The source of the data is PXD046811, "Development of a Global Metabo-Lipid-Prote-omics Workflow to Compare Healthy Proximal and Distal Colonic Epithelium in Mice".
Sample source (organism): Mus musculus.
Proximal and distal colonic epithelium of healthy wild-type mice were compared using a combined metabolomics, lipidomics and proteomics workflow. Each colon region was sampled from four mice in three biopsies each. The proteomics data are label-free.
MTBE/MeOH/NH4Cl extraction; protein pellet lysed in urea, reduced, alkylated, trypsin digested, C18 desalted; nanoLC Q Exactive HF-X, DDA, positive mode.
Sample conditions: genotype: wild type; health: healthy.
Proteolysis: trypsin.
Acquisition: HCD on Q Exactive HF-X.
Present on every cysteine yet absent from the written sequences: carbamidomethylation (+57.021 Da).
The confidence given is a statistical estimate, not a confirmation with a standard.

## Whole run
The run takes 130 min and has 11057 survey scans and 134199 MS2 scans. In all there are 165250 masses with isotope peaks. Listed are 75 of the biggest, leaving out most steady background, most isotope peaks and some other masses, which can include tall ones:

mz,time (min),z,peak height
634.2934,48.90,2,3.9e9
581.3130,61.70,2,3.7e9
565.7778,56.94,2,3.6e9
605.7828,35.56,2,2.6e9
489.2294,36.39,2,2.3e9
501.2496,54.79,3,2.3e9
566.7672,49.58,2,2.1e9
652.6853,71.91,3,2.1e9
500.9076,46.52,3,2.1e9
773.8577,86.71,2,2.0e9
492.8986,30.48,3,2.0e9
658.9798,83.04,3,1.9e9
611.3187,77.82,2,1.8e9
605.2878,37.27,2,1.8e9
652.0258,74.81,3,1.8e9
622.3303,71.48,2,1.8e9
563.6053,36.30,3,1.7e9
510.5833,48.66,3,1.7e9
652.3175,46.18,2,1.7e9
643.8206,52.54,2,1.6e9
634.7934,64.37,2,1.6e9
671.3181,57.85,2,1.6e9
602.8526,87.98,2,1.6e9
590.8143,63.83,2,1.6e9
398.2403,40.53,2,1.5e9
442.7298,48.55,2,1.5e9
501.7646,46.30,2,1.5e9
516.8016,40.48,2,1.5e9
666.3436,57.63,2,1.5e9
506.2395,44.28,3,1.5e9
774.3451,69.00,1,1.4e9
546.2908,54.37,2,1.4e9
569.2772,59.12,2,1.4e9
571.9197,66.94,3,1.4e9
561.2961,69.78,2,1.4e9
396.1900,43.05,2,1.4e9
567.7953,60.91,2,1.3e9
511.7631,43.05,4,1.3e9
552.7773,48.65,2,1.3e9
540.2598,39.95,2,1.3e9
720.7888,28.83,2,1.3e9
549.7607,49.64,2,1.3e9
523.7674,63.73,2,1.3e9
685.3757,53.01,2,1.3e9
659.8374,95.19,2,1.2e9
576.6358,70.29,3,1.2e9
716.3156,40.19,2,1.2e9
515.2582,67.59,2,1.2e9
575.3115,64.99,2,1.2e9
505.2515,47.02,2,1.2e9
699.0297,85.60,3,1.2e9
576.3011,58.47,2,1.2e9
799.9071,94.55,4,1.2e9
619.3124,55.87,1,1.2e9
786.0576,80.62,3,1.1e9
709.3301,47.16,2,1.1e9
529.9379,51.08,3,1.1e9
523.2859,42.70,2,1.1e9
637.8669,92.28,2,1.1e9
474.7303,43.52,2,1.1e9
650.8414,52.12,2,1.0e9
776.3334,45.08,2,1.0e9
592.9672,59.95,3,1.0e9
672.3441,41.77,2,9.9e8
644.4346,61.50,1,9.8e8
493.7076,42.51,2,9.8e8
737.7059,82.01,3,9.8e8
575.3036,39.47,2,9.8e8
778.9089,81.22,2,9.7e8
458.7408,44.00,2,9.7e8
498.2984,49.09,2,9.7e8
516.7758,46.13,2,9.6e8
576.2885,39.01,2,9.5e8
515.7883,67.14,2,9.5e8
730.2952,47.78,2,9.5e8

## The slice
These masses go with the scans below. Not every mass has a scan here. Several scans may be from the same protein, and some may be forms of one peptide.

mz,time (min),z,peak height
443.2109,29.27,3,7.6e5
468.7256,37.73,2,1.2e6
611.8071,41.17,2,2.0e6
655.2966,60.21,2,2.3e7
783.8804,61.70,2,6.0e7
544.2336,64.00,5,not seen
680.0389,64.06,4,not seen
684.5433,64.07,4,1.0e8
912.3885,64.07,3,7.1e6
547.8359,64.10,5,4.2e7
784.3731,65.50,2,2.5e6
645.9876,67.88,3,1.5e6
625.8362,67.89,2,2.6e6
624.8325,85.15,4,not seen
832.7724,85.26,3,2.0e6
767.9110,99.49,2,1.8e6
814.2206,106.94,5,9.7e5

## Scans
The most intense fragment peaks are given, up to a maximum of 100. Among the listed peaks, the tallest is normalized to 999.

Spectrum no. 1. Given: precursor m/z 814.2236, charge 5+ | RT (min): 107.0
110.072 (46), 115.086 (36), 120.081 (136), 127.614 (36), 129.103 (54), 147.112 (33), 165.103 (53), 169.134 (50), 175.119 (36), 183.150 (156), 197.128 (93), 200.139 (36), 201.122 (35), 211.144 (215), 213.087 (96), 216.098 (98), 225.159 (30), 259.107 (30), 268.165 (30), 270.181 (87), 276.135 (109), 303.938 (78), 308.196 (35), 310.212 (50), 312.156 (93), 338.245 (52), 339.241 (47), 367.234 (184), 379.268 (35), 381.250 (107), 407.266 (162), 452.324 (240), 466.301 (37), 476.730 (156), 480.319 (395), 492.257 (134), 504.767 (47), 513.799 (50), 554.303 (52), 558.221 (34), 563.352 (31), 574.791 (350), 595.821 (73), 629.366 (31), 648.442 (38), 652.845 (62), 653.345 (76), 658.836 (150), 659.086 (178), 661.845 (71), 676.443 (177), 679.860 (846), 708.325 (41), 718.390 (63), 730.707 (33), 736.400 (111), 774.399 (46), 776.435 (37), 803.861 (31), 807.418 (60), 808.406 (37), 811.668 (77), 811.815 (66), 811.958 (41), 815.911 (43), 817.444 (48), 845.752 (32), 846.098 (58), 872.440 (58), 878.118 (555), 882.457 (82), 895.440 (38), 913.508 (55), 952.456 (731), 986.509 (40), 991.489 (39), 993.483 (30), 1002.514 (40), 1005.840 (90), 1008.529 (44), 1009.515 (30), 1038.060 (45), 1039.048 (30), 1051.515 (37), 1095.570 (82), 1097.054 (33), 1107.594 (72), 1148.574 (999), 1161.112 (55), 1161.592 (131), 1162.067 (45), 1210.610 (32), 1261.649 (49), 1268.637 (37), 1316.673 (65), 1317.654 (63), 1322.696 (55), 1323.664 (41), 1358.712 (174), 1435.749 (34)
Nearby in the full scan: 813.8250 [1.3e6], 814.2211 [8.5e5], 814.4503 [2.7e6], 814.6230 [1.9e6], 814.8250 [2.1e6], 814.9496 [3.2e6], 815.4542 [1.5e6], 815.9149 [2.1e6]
Call: FQQAPHSVLVTNIPDVMDAQELHDILEIHFQKPTR
Probability correct: 99%
Labelled peaks: imm. H = 110.072; imm. F = 120.081; y1 = 175.119; b2-NH3 = 259.107; b2 = 276.135; int. PDV = 312.156; b9++ = 504.767; y8++ = 513.799; b10++ = 554.303; int. PDVMD = 558.221; b11-H2O++ = 595.821; y5 = 629.366; b12-H2O++ = 652.845; b12-NH3++ = 653.345; b12++ = 661.845; b13++ = 718.390; y18+++ = 730.707; y19+++ = 774.399; y6 = 776.435; y20+++ = 807.418; b15-NH3++ = 815.911; y13++ = 817.444; y21+++ = 845.752; y22+++ = 878.118; b8 = 895.440; y7 = 913.508; b9-NH3 = 991.489; b9 = 1008.529; y17++ = 1038.060; y18++ = 1095.570; b10 = 1107.594; y20++ = 1210.610; y22++ = 1316.673; b12 = 1322.696; b13 = 1435.749
Likely co-fragmented peptide: VGLPLPVPFSEPGYR, charge 2, m/z 814.45; its peaks: b3 = 270.181; b4 = 367.234; b5 = 480.319; y4 = 492.257; b7 = 676.443; y8 = 952.456; y9 = 1051.515; y10 = 1148.574; y12 = 1358.712

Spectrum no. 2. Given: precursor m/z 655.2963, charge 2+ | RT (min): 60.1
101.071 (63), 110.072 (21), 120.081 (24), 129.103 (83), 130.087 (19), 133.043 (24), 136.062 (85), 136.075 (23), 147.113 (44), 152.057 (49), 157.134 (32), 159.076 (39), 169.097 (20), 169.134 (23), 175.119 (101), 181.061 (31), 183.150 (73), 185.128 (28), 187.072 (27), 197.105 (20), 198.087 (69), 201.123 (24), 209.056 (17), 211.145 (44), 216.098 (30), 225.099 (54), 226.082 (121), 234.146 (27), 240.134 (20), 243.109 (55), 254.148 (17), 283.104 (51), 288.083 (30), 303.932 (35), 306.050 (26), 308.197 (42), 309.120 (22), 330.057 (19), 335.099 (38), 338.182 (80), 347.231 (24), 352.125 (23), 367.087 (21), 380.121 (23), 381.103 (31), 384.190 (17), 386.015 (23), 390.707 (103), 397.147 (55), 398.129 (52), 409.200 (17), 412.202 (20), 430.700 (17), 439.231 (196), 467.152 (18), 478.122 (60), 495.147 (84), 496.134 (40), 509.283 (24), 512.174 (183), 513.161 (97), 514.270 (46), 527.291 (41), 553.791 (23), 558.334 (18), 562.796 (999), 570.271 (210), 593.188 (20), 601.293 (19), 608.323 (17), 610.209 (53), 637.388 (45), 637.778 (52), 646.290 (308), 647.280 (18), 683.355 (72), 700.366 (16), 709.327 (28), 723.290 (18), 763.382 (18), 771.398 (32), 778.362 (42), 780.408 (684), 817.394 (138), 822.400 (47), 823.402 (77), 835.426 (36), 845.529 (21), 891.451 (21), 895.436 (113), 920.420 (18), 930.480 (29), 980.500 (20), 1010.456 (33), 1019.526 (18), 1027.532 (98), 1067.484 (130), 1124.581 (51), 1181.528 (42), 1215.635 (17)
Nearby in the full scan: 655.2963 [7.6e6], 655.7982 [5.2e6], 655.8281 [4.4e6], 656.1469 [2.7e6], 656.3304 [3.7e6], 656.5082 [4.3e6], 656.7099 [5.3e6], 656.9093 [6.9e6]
Call: QNGDDPLMTYR
Probability correct: 99%
Labelled peaks: a1 = 101.071; imm. Y = 136.075; y1 = 175.119; int. PL-CO = 183.150; int. PL = 211.145; b2-H2O = 225.099; b2-NH3 = 226.082; b2 = 243.109; b3-NH3 = 283.104; int. GDD = 288.083; y2 = 338.182; y6++ = 390.707; b4-H2O = 397.147; b4-NH3 = 398.129; y3 = 439.231; b5-H2O = 512.174; b5-NH3 = 513.161; y4 = 570.271; b6-NH3 = 610.209; p-H2O++ = 646.290; y5 = 683.355; b7-NH3 = 723.290; y6-NH3 = 763.382; y6 = 780.408; y7 = 895.436; y8 = 1010.456; y9 = 1067.484; y10 = 1181.528
Likely co-fragmented peptide: GEPPLPEEDLSK, charge 2, m/z 655.83; its peaks: y1 = 147.113; b2 = 187.072; y2 = 234.146; y3 = 347.231; y7 = 817.394; y8 = 930.480; y9 = 1027.532; y10 = 1124.581

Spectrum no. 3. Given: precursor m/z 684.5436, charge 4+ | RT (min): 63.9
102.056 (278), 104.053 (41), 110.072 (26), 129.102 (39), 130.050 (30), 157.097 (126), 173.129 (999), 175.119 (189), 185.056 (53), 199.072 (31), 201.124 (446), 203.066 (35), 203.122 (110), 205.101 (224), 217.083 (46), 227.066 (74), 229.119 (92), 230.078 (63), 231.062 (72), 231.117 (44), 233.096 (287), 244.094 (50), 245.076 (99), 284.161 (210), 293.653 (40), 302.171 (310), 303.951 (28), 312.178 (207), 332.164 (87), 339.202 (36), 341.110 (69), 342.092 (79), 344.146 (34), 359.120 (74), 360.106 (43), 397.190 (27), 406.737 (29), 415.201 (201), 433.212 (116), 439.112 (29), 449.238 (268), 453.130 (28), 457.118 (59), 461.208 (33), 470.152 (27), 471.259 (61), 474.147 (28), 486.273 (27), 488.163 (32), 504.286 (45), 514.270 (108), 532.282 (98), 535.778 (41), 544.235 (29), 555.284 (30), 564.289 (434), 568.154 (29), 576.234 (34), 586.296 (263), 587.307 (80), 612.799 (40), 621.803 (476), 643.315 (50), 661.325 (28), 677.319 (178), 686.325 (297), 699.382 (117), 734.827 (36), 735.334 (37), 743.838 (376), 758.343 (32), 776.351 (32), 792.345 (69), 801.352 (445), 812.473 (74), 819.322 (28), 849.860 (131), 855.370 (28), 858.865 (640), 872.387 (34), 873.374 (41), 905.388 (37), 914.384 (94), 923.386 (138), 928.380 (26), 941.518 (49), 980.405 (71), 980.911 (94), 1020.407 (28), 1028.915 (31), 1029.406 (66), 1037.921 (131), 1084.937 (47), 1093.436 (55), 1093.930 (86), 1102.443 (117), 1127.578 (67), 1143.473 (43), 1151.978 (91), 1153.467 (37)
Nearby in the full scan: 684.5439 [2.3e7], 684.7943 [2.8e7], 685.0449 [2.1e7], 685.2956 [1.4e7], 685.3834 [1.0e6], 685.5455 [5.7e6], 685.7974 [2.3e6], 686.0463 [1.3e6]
Call: SLTMVEDNEDDDEDGEELLHHHR
Probability correct: 99%
Labelled peaks: imm. E = 102.056; imm. M = 104.053; imm. H = 110.072; a2 = 173.129; y1 = 175.119; b2 = 201.124; int. DD-CO = 203.066; int. MV-CO = 203.122; int. TM-CO = 205.101; int. ED-CO = 217.083; int. ED-H2O = 227.066; int. VE = 229.119; int. DN = 230.078; int. DD = 231.062; int. MV = 231.117; int. TM = 233.096; int. NE = 244.094; int. ED = 245.076; b3-H2O = 284.161; y4++ = 293.653; b3 = 302.171; y2 = 312.178; int. TMV = 332.164; int. EDN-H2O = 341.110; int. EDD-H2O = 342.092; int. VED = 344.146; int. EDN = 359.120; int. EDD = 360.106; y6++ = 406.737; b4-H2O = 415.201; b4 = 433.212; y3 = 449.238; int. TMVE = 461.208; y7++ = 471.259; int. DNED = 474.147; int. EDNE = 488.163; a5 = 504.286; b5-H2O = 514.270; b5 = 532.282; y8++ = 535.778; y9-H2O++ = 555.284; y9++ = 564.289; y4 = 586.296; y10-H2O++ = 612.799; y10++ = 621.803; b6-H2O = 643.315; b6 = 661.325; y11-H2O++ = 677.319; y11++ = 686.325; y5 = 699.382; y12-H2O++ = 734.827; y12-H2O++ M+1 = 735.334; y12++ = 743.838; b7-H2O = 758.343; b7 = 776.351; y13-H2O++ = 792.345; y13++ = 801.352; y6 = 812.473; y14-H2O++ = 849.860; y14++ = 858.865; b8-H2O = 872.387; b8-NH3 = 873.374; y15-H2O++ = 914.384; y15++ = 923.386; y16++ = 980.405; y16++ M+1 = 980.911; y17-H2O++ = 1028.915; y17-NH3++ = 1029.406; y17++ = 1037.921; y18-H2O++ = 1093.436; y18-NH3++ = 1093.930; y18++ = 1102.443; y9 = 1127.578; y19-NH3++ = 1143.473; y19++ = 1151.978

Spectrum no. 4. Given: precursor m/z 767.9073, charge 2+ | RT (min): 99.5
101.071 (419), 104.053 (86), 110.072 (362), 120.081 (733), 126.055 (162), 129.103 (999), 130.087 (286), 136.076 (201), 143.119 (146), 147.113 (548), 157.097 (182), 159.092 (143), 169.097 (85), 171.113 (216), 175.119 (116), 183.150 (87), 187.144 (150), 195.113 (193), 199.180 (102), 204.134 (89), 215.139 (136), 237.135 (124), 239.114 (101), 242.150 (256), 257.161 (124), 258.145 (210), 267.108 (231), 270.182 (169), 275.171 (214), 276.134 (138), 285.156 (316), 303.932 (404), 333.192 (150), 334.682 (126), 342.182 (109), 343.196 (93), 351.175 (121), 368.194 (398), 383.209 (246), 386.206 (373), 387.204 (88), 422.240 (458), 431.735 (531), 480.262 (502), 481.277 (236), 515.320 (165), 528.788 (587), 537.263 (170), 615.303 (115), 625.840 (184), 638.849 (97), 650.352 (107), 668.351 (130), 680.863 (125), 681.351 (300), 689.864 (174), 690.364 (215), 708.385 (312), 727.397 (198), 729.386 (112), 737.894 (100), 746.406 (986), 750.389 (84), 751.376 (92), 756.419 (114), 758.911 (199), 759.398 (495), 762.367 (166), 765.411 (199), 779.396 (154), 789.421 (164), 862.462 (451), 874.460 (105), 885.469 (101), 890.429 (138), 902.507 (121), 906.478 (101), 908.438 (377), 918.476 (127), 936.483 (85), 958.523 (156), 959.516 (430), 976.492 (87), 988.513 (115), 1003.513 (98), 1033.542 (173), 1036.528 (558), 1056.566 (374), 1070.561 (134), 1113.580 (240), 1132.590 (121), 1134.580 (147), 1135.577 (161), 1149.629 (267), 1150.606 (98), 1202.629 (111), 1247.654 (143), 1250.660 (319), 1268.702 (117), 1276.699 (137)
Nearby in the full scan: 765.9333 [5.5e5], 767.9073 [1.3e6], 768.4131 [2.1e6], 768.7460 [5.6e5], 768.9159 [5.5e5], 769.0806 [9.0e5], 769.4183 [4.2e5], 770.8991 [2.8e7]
Call: (+43.01)-LQTLKEELDFQK
Probability correct: 90%
Labelled peaks: imm. Q = 101.071; imm. F = 120.081; a1 = 129.103; y1-NH3 = 130.087; y1 = 147.113; b1 = 157.097; int. TL-CO = 187.144; int. TL = 215.139; a2 = 257.161; y2-NH3 = 258.145; y2 = 275.171; int. FQ = 276.134; b2 = 285.156; int. QTL = 343.196; b3-H2O = 368.194; b3 = 386.206; y3 = 422.240; b4-H2O = 481.277; y4 = 537.263; y10++ = 625.840; y5 = 650.352; y11-H2O++ = 680.863; y11-NH3++ = 681.351; y11++ = 689.864; y11++ M+1 = 690.364; b6 = 756.419; p-H2O++ = 758.911; p-NH3++ = 759.398; y6-NH3 = 762.367; y6 = 779.396; b7 = 885.469; y7-H2O = 890.429; y7 = 908.438; y8 = 1036.528; b9 = 1113.580; y9-NH3 = 1132.590; y10 = 1250.660

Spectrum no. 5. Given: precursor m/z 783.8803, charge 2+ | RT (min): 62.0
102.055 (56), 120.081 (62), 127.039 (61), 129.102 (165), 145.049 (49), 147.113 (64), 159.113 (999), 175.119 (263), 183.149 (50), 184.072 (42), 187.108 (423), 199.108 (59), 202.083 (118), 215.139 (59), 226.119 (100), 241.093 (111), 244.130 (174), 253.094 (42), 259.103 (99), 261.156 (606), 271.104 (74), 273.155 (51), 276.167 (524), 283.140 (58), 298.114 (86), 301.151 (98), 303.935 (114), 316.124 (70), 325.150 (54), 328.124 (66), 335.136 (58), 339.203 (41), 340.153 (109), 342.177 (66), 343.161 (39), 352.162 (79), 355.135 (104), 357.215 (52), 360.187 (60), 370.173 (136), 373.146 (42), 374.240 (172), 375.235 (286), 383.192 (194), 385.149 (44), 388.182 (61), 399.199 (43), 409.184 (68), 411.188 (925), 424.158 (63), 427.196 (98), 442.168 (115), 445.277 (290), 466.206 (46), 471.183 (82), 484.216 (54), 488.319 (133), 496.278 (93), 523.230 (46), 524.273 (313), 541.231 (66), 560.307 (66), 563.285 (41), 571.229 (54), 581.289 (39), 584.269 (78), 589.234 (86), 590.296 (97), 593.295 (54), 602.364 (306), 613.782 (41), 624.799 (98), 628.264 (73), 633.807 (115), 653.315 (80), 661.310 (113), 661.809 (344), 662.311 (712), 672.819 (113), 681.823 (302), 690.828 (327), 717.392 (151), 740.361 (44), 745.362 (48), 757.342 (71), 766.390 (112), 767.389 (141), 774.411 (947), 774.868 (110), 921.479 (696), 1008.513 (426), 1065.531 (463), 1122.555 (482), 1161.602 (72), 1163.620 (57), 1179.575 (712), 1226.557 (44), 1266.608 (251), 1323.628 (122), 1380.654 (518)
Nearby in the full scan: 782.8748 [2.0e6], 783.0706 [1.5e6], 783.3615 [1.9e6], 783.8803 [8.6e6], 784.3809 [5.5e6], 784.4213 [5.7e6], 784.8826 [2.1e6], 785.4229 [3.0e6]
Call: SVGGSGGGSFGDNLVTR
Probability correct: 99%
Labelled peaks: imm. F = 120.081; a2 = 159.113; y1 = 175.119; int. GGS-H2O = 184.072; b2 = 187.108; int. GGS = 202.083; b3-H2O = 226.119; b3 = 244.130; int. GGSG = 259.103; a4 = 273.155; y2 = 276.167; b4-H2O = 283.140; b4 = 301.151; int. DNL = 343.161; a5 = 360.187; b5-H2O = 370.173; y3 = 375.235; b5 = 388.182; b6-H2O = 427.196; b7-H2O = 484.216; y4 = 488.319; b8-H2O = 541.231; y12-H2O++ = 581.289; y12++ = 590.296; y5 = 602.364; y13-H2O++ = 624.799; b9-H2O = 628.264; y13++ = 633.807; y14-H2O++ = 653.315; y15-H2O++ = 681.823; y15++ = 690.828; y6 = 717.392; y16++ = 740.361; y7 = 774.411; p-H2O++ = 774.868; y8 = 921.479; y9 = 1008.513; y10 = 1065.531; y11 = 1122.555; y12 = 1179.575; y13 = 1266.608; y14 = 1323.628; y15 = 1380.654

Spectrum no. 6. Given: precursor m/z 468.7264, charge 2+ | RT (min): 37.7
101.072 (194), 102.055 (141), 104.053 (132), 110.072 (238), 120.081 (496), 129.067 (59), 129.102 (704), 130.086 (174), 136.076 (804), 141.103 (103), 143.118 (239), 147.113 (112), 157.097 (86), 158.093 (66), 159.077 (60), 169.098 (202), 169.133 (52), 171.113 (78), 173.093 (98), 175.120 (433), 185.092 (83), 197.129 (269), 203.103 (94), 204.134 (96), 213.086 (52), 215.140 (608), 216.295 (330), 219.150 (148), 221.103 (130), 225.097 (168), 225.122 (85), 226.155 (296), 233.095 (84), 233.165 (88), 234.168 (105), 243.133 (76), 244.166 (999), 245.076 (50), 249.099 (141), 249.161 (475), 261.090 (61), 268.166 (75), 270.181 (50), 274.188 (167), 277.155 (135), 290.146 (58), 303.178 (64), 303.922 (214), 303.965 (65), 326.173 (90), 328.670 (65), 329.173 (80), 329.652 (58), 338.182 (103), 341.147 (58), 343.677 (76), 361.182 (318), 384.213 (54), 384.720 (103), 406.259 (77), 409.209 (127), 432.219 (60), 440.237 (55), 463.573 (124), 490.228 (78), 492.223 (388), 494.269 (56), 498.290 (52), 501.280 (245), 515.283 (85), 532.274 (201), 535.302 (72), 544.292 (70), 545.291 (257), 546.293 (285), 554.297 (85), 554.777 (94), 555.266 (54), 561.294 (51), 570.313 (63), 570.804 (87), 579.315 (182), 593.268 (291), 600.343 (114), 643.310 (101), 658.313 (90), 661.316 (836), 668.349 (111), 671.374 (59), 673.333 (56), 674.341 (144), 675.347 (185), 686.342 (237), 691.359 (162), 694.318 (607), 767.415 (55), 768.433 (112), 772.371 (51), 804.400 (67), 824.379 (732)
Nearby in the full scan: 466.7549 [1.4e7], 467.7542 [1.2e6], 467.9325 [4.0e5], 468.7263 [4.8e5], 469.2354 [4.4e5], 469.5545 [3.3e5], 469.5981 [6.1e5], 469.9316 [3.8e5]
Call: EITTMADR
Probability correct: 99%
Labelled peaks: a1 = 102.055; imm. M = 104.053; y1-NH3 = 158.093; y1 = 175.120; a2 = 215.140; b2-H2O = 225.122; b2 = 243.133; y2 = 290.146; b3-H2O = 326.173; y3 = 361.182; y4 = 492.223; y5 = 593.268; y6 = 694.318

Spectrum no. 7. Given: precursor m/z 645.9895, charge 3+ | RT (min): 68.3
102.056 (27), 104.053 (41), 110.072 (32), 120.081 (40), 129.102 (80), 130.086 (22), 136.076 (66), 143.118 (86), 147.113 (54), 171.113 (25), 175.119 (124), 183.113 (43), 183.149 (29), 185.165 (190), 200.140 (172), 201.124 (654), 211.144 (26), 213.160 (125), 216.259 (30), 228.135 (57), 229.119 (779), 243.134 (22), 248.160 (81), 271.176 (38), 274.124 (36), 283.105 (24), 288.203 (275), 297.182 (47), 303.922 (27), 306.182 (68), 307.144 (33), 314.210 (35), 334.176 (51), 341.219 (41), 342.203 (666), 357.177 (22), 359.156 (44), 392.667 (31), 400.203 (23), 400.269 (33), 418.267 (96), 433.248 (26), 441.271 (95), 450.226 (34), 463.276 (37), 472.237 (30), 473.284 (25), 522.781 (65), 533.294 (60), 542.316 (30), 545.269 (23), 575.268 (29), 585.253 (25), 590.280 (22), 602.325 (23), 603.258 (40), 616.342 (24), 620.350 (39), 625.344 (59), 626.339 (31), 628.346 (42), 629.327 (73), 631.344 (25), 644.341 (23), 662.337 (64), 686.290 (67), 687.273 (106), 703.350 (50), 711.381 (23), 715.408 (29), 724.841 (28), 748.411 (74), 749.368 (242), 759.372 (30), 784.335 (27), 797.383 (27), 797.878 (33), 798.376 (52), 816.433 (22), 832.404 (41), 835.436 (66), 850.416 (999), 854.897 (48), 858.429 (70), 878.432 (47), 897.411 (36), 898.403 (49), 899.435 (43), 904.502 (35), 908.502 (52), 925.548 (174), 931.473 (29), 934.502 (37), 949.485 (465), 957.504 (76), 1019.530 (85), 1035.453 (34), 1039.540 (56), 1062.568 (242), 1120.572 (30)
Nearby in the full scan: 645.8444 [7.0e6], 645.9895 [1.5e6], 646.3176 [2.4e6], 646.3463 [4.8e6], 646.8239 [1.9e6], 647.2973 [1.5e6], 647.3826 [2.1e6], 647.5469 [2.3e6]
Call: unknown

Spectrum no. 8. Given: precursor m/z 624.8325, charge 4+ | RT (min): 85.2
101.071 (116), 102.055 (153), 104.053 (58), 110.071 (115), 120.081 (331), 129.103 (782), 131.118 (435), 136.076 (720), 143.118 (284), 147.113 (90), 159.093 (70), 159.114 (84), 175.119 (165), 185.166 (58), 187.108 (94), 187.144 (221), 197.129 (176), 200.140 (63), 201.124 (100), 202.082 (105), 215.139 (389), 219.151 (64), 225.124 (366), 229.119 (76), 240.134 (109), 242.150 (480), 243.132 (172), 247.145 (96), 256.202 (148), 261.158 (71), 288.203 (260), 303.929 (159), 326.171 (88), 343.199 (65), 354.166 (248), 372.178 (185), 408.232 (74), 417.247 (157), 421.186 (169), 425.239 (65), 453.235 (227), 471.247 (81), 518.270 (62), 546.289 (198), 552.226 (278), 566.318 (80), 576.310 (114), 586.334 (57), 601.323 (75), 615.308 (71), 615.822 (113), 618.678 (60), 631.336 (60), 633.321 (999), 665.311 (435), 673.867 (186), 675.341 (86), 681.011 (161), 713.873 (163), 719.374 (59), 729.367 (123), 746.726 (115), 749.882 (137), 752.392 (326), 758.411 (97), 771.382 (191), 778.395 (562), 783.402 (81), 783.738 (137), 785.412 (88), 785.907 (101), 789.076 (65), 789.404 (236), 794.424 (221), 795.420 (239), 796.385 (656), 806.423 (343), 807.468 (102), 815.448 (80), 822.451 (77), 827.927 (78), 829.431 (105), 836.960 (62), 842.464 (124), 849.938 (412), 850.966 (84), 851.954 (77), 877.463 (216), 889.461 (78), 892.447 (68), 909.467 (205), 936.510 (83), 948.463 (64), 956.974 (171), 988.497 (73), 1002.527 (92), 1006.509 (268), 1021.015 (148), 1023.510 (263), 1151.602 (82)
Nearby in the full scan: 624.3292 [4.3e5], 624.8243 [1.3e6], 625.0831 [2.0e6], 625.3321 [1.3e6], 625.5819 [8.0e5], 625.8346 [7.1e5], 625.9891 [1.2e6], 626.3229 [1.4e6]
Call: LQTLKEELDFQKNIYSEELR
Probability correct: 99%
Labelled peaks: imm. Q = 101.071; imm. E = 102.055; imm. F = 120.081; imm. Y = 136.076; y1 = 175.119; int. TL-CO = 187.144; int. TL-H2O = 197.129; int. LD-CO = 201.124; int. TL = 215.139; b2-NH3 = 225.124; int. LD = 229.119; b2 = 242.150; y2 = 288.203; b3-NH3 = 326.171; b3 = 343.199; y3 = 417.247; int. FQKN = 518.270; y4 = 546.289; y9++ = 576.310; y5-H2O = 615.308; y10-H2O++ = 631.336; y5 = 633.321; y16+++ = 681.011; y11++ = 713.873; y18+++ = 752.392; y12++ = 771.382; b13-H2O++ = 785.412; b13-NH3++ = 785.907; b13++ = 794.424; y6 = 796.385; y13++ = 827.927; b7 = 842.464; b14++ = 850.966; y14++ = 892.447; y7 = 909.467; y15-NH3++ = 948.463; y15++ = 956.974; y16++ = 1021.015; y8 = 1023.510; y9 = 1151.602
Likely co-fragmented peptide: ELEVLLMCNK, charge 2, m/z 624.82; its peaks: y1 = 147.113; b2 = 243.132; y2 = 261.158; b3 = 372.178; y3 = 421.186; b4 = 471.247; y4 = 552.226; y5 = 665.311; y6 = 778.395; y7 = 877.463; y8 = 1006.509

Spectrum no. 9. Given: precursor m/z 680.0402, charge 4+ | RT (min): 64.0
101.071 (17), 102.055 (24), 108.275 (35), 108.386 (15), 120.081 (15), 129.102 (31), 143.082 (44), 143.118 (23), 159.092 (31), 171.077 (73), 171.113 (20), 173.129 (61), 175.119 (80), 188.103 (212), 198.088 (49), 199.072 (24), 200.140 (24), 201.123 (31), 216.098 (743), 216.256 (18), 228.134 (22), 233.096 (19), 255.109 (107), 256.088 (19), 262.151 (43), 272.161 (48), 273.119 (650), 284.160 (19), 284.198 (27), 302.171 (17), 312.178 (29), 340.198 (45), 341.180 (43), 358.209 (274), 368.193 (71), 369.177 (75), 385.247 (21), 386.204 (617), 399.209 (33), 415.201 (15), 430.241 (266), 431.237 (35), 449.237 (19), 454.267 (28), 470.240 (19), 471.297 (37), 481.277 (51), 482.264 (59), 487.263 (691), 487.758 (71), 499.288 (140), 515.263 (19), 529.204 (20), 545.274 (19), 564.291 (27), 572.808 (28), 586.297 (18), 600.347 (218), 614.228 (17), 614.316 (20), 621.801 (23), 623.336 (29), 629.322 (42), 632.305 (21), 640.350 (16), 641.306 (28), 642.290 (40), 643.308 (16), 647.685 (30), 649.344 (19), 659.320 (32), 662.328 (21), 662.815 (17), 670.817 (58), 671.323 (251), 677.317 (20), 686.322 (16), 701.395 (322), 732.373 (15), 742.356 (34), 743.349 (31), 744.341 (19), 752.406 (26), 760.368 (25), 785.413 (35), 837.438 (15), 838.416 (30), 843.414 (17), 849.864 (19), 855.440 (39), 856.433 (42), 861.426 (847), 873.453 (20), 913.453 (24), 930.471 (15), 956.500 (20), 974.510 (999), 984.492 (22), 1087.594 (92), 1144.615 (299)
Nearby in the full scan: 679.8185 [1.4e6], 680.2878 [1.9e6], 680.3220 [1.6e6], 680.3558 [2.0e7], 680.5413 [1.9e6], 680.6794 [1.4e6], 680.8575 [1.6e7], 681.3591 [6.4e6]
Call: SLTMVEDNED(-18.01)DDEDGEELLHHHR
Probability correct: 10%
Lower-ranked matches: SLTMVEDNEDD(-18.01)DEDGEELLHHHR, 10%; SLTMVEDNEDDD(-18.01)EDGEELLHHHR, 10%; SLTMVEDNEDDDE(-18.01)DGEELLHHHR, 5%; other, 65%
Labelled peaks (top candidate): imm. E = 102.055; a2 = 173.129; y1 = 175.119; b2 = 201.123; b3-H2O = 284.160; b3 = 302.171; y2 = 312.178; b4-H2O = 415.201; y3 = 449.237; y9++ = 564.291; y4 = 586.297; y10++ = 621.801; b6-H2O = 643.308; y11-H2O++ = 677.317; y11++ = 686.322; y14++ = 849.864

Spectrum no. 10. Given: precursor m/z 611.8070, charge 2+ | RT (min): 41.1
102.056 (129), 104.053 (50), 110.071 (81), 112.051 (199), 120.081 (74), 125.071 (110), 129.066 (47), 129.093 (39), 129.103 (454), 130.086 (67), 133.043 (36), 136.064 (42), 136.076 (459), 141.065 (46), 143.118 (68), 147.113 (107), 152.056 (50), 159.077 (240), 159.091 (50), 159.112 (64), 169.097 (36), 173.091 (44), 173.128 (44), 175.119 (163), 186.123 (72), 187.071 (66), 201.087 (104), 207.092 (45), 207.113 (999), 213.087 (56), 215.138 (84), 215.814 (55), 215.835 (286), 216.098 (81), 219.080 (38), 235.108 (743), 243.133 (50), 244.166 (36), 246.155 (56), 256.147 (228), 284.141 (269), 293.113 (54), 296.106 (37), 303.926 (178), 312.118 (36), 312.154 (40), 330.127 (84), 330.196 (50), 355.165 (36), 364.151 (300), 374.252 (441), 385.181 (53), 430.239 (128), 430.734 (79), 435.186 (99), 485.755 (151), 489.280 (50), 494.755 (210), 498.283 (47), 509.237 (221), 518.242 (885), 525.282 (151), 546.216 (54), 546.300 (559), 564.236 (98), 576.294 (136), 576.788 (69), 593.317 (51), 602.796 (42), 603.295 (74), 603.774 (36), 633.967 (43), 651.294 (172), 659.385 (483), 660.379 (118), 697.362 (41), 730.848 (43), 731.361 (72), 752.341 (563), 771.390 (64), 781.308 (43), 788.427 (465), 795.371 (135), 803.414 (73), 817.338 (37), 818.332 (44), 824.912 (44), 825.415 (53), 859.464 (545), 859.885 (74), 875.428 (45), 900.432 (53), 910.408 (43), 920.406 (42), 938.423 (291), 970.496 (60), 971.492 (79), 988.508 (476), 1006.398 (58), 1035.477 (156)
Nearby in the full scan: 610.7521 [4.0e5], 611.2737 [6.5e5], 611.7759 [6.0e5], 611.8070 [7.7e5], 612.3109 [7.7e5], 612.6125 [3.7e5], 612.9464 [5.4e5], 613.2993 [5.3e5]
Call: AYEAELGDARK
Probability correct: 99%
Labelled peaks: imm. E = 102.056; y1-H2O = 129.103; y1-NH3 = 130.086; imm. Y = 136.076; y1 = 147.113; int. DA-CO = 159.077; int. EA-CO = 173.091; int. DA = 187.071; int. EA = 201.087; a2 = 207.113; int. EL-CO = 215.138; b2 = 235.108; int. EL = 243.133; int. YE = 293.113; int. EAE-H2O = 312.118; int. EAE = 330.127; y6++ = 330.196; b3 = 364.151; y3 = 374.252; y8++ = 430.239; b4 = 435.186; y9-H2O++ = 485.755; y4 = 489.280; y9++ = 494.755; b5-H2O = 546.216; y5 = 546.300; b5 = 564.236; y10++ = 576.294; p-NH3++ = 603.295; y6 = 659.385; y7 = 788.427; y8 = 859.464; b9 = 920.406; y9-H2O = 970.496; y9 = 988.508

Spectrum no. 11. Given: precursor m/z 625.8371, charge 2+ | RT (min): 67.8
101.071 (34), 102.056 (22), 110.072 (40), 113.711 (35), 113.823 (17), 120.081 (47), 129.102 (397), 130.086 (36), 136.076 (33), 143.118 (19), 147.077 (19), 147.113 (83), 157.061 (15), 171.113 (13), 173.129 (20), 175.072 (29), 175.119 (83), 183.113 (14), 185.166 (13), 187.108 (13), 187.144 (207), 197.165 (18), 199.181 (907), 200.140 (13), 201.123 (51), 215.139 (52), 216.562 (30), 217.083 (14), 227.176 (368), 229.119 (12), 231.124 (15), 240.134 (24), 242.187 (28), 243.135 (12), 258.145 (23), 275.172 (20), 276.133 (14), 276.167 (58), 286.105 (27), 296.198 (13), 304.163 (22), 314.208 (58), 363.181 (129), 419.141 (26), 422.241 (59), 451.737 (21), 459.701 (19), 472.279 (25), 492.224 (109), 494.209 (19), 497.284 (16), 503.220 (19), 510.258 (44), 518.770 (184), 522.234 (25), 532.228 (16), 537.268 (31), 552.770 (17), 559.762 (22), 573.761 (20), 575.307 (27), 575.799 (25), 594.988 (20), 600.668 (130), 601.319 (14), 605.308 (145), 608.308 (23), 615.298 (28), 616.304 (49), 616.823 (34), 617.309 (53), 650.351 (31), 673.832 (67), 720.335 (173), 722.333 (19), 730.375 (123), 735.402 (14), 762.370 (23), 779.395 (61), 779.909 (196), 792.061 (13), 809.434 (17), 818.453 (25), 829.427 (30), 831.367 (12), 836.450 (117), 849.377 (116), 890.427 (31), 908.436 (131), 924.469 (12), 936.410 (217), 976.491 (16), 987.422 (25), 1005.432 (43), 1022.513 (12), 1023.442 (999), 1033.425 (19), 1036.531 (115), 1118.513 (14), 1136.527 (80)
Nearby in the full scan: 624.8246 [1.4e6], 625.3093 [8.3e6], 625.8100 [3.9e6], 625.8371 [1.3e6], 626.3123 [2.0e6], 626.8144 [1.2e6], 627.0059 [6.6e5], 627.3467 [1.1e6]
Against scan 4, this peptide measures about 284.14 Da lighter. Shared peaks include that scan's y1, y2, y3, y4, y5, y6, y7 and y8. Shifted by that mass: scan 4's b6 to 472.279 (b4 here), b7 to 601.319 (b5 here), b9 to 829.427 (b7 here).
Call: TLKEELDFQK
Probability correct: 99%
Labelled peaks: imm. Q = 101.071; imm. E = 102.056; imm. F = 120.081; y1-H2O = 129.102; y1-NH3 = 130.086; y1 = 147.113; a2 = 187.144; b2 = 215.139; y2-NH3 = 258.145; y2 = 275.172; y3 = 422.241; b4 = 472.279; y8-NH3++ = 510.258; y8++ = 518.770; y4 = 537.268; y9++ = 575.307; b5 = 601.319; p-H2O++ = 616.823; y5 = 650.351; y6-NH3 = 762.370; y6 = 779.395; b7 = 829.427; y7-H2O = 890.427; y7 = 908.436; b8 = 976.491; y8 = 1036.531

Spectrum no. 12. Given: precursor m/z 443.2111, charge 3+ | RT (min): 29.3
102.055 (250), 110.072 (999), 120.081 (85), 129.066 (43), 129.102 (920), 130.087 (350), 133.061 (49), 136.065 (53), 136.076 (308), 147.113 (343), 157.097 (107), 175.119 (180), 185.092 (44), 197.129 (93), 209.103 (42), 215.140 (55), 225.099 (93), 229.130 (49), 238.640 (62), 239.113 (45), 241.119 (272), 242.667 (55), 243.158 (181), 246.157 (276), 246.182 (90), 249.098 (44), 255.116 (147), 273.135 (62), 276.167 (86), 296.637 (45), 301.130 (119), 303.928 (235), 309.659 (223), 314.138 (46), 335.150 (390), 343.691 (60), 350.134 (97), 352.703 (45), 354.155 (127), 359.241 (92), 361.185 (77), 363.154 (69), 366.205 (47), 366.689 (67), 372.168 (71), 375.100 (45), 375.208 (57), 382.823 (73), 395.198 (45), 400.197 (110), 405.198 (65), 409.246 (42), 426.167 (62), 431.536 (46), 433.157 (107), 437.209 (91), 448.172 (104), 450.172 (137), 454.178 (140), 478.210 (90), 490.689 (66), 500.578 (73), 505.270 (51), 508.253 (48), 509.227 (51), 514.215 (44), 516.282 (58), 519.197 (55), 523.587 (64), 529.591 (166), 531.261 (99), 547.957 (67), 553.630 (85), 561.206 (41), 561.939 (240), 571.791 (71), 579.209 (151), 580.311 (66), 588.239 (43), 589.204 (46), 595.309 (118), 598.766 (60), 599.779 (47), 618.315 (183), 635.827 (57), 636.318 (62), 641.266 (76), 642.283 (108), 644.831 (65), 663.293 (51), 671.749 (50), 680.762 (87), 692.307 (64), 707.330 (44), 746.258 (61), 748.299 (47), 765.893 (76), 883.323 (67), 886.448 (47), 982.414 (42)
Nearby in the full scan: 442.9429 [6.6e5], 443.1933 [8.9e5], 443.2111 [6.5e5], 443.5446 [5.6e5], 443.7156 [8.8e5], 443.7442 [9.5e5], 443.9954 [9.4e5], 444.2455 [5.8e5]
Call: EHRVNLEDCR
Probability correct: 99%
Labelled peaks: a1 = 102.055; imm. H = 110.072; y1 = 175.119; a2 = 239.113; b2-H2O = 249.098; b5-H2O++ = 309.659; y2 = 335.150; b6-H2O++ = 366.205; b6-NH3++ = 366.689; b6++ = 375.208; y9+++ = 400.197; b3-H2O = 405.198; y3-NH3 = 433.157; p-H2O+++ = 437.209; y3 = 450.172; y8++ = 531.261; y4-H2O = 561.206; y4 = 579.209; y9++ = 599.779; b5-H2O = 618.315; b5 = 636.318; y5 = 692.307

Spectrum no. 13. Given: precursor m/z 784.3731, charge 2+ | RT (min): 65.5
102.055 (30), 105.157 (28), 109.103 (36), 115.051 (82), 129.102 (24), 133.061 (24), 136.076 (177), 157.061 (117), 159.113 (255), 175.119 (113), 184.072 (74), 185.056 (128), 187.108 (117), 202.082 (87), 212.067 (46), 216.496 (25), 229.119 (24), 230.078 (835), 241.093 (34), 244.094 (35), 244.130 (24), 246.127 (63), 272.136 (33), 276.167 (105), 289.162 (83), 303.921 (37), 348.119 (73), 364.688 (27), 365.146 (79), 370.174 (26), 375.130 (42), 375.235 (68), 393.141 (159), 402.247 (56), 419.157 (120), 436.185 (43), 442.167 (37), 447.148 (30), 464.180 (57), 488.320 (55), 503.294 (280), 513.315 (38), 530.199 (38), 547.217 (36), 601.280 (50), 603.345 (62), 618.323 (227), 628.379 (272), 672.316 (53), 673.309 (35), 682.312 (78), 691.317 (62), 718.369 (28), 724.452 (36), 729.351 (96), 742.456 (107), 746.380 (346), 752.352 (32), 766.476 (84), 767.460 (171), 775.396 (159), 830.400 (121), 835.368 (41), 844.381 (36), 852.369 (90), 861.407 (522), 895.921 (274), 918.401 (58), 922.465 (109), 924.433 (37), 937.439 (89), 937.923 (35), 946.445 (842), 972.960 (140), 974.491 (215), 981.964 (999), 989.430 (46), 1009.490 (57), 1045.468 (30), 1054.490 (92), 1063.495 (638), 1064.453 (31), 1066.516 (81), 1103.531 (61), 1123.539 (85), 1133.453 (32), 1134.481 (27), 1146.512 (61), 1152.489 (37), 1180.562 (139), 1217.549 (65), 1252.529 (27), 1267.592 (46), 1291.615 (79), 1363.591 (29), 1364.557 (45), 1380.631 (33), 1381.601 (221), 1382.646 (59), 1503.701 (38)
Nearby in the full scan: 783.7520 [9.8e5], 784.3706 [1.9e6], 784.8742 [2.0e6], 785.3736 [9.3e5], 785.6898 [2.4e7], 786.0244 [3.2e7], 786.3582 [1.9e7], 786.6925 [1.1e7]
Compared with scan 5, the neutral mass is about 0.99 Da heavier. Recurring here: that scan's b2, b3, y1, y2, y3 and y4. Shifted by that mass: that scan's y5 to 603.345, y6 to 718.369, y7 to 775.396, y8 to 922.465, y9 to 1009.490.
Call: SVGGSGGGSFGDN(+0.98)LVTR
Probability correct: 90%
Labelled peaks: a2 = 159.113; y1 = 175.119; b2 = 187.108; b3 = 244.130; y2 = 276.167; b5-H2O = 370.174; y3 = 375.235; y4 = 488.320; y5 = 603.345; y15-H2O++ = 682.312; y15++ = 691.317; y6 = 718.369; y7 = 775.396; y8 = 922.465; y9 = 1009.490; y10 = 1066.516; y11 = 1123.539; y12 = 1180.562; y13 = 1267.592

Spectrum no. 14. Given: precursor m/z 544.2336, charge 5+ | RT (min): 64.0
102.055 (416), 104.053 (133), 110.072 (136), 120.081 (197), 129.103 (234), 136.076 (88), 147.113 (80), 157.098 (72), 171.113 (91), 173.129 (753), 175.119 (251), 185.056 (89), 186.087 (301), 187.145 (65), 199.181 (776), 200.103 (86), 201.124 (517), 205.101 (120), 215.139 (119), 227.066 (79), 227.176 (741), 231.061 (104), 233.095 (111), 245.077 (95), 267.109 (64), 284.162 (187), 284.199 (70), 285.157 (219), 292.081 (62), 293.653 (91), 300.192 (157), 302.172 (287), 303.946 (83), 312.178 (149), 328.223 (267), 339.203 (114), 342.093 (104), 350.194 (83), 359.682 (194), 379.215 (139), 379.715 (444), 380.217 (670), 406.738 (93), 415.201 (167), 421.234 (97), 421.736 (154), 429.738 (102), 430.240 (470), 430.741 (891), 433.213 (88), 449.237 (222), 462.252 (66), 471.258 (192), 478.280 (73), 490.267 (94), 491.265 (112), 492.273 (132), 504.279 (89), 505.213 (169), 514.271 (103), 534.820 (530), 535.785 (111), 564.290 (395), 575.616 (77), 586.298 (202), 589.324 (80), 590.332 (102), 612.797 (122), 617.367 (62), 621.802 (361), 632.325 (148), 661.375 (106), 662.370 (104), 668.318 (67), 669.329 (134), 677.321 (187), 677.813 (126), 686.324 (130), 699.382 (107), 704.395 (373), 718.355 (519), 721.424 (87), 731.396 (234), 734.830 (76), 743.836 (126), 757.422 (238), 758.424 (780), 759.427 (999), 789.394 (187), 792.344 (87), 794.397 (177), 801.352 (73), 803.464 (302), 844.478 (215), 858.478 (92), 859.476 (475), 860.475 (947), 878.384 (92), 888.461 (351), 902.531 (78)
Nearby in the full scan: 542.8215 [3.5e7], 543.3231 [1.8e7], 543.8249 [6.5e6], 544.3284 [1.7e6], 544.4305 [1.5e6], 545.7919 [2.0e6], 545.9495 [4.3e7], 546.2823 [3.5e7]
Call: no peptide assigned

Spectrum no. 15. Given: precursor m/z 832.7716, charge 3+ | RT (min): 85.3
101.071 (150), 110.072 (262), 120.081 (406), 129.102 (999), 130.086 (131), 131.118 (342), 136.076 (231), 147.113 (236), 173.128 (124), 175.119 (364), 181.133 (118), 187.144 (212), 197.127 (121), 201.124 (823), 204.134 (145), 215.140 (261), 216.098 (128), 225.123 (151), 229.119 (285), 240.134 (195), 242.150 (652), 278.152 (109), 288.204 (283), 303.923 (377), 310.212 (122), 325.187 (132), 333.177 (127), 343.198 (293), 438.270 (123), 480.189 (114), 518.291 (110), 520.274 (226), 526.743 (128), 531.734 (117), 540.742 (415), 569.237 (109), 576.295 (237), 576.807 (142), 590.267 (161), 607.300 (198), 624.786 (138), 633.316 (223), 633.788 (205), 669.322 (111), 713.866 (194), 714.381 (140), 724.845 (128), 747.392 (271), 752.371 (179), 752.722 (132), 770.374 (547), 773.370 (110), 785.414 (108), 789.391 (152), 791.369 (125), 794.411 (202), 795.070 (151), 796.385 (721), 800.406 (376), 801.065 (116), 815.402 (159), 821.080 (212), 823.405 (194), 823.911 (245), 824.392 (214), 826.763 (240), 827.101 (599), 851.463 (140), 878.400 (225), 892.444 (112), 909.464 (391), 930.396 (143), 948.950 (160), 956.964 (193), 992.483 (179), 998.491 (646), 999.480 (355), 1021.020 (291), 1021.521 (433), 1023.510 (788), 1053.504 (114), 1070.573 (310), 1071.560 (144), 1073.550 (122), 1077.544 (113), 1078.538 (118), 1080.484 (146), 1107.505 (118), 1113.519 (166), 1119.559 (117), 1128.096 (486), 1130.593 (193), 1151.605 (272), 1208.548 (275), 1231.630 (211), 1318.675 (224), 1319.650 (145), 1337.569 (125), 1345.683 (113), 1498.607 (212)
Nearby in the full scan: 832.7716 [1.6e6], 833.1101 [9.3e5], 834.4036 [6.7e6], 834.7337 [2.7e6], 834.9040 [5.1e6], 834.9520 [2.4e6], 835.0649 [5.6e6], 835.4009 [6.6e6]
The same neutral mass as scan 8, in a different charge state and at about the same time. Shared peaks include scan 8's y6, y7, y8, y9, y11++, y14++, y15++ and y16++.
Call: LQTLKEELDFQKNIYSEELR
Probability correct: 99%
Labelled peaks: imm. Q = 101.071; imm. F = 120.081; imm. Y = 136.076; y1 = 175.119; b2-NH3 = 225.123; b2 = 242.150; y2 = 288.204; b3-H2O = 325.187; b3 = 343.198; b4-H2O = 438.270; y5 = 633.316; y11++ = 713.866; b13-H2O++ = 785.414; b13++ = 794.411; y6 = 796.385; p-H2O+++ = 826.763; p-NH3+++ = 827.101; y14++ = 892.444; y7 = 909.464; y15++ = 956.964; y16++ = 1021.020; y16++ M+1 = 1021.521; y8 = 1023.510; b9 = 1070.573; y17++ = 1077.544; y18-NH3++ = 1119.559; y18++ = 1128.096; y9 = 1151.605; b11 = 1345.683

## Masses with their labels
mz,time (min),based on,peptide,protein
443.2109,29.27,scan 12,EHRVNLEDCR,Ifi35
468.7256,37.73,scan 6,EITTMADR,Gtf2b
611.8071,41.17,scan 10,AYEAELGDARK,Lmna
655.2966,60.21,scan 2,QNGDDPLMTYR,Lmna
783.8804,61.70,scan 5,SVGGSGGGSFGDNLVTR,Lmna
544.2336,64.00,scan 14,unknown,-
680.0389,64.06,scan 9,SLTMVEDNED(-18.01)DDEDGEELLHHHR (only a guess),"Lmna, if the peptide is right"
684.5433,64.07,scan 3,SLTMVEDNEDDDEDGEELLHHHR,Lmna
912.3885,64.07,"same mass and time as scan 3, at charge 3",SLTMVEDNEDDDEDGEELLHHHR,Lmna
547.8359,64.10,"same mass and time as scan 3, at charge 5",SLTMVEDNEDDDEDGEELLHHHR,Lmna
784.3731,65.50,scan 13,SVGGSGGGSFGDN(+0.98)LVTR,Lmna
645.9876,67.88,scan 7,unknown,-
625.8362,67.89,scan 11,TLKEELDFQK,Lmna
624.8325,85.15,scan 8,LQTLKEELDFQKNIYSEELR,Lmna
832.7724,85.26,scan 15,LQTLKEELDFQKNIYSEELR,Lmna
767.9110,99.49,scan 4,(+43.01)-LQTLKEELDFQK,Lmna
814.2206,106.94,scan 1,FQQAPHSVLVTNIPDVMDAQELHDILEIHFQKPTR,Ifi35

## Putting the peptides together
- Scans 1 and 12: 2 peptides of Interferon-induced 35 kDa protein homolog (Ifi35, Q9D8C4). These scans cover residues 99-108 and 226-260 of its 286 residues.
- Scans 2, 3, 4, 5, 8, 10, 11, 13 and 15: 7 peptides of Prelamin-A/C (Lmna, P48678). These scans cover residues 80-90, 197-216, 472-482, 546-568 and 629-645 of its 665 residues. Scan 9 may belong here too.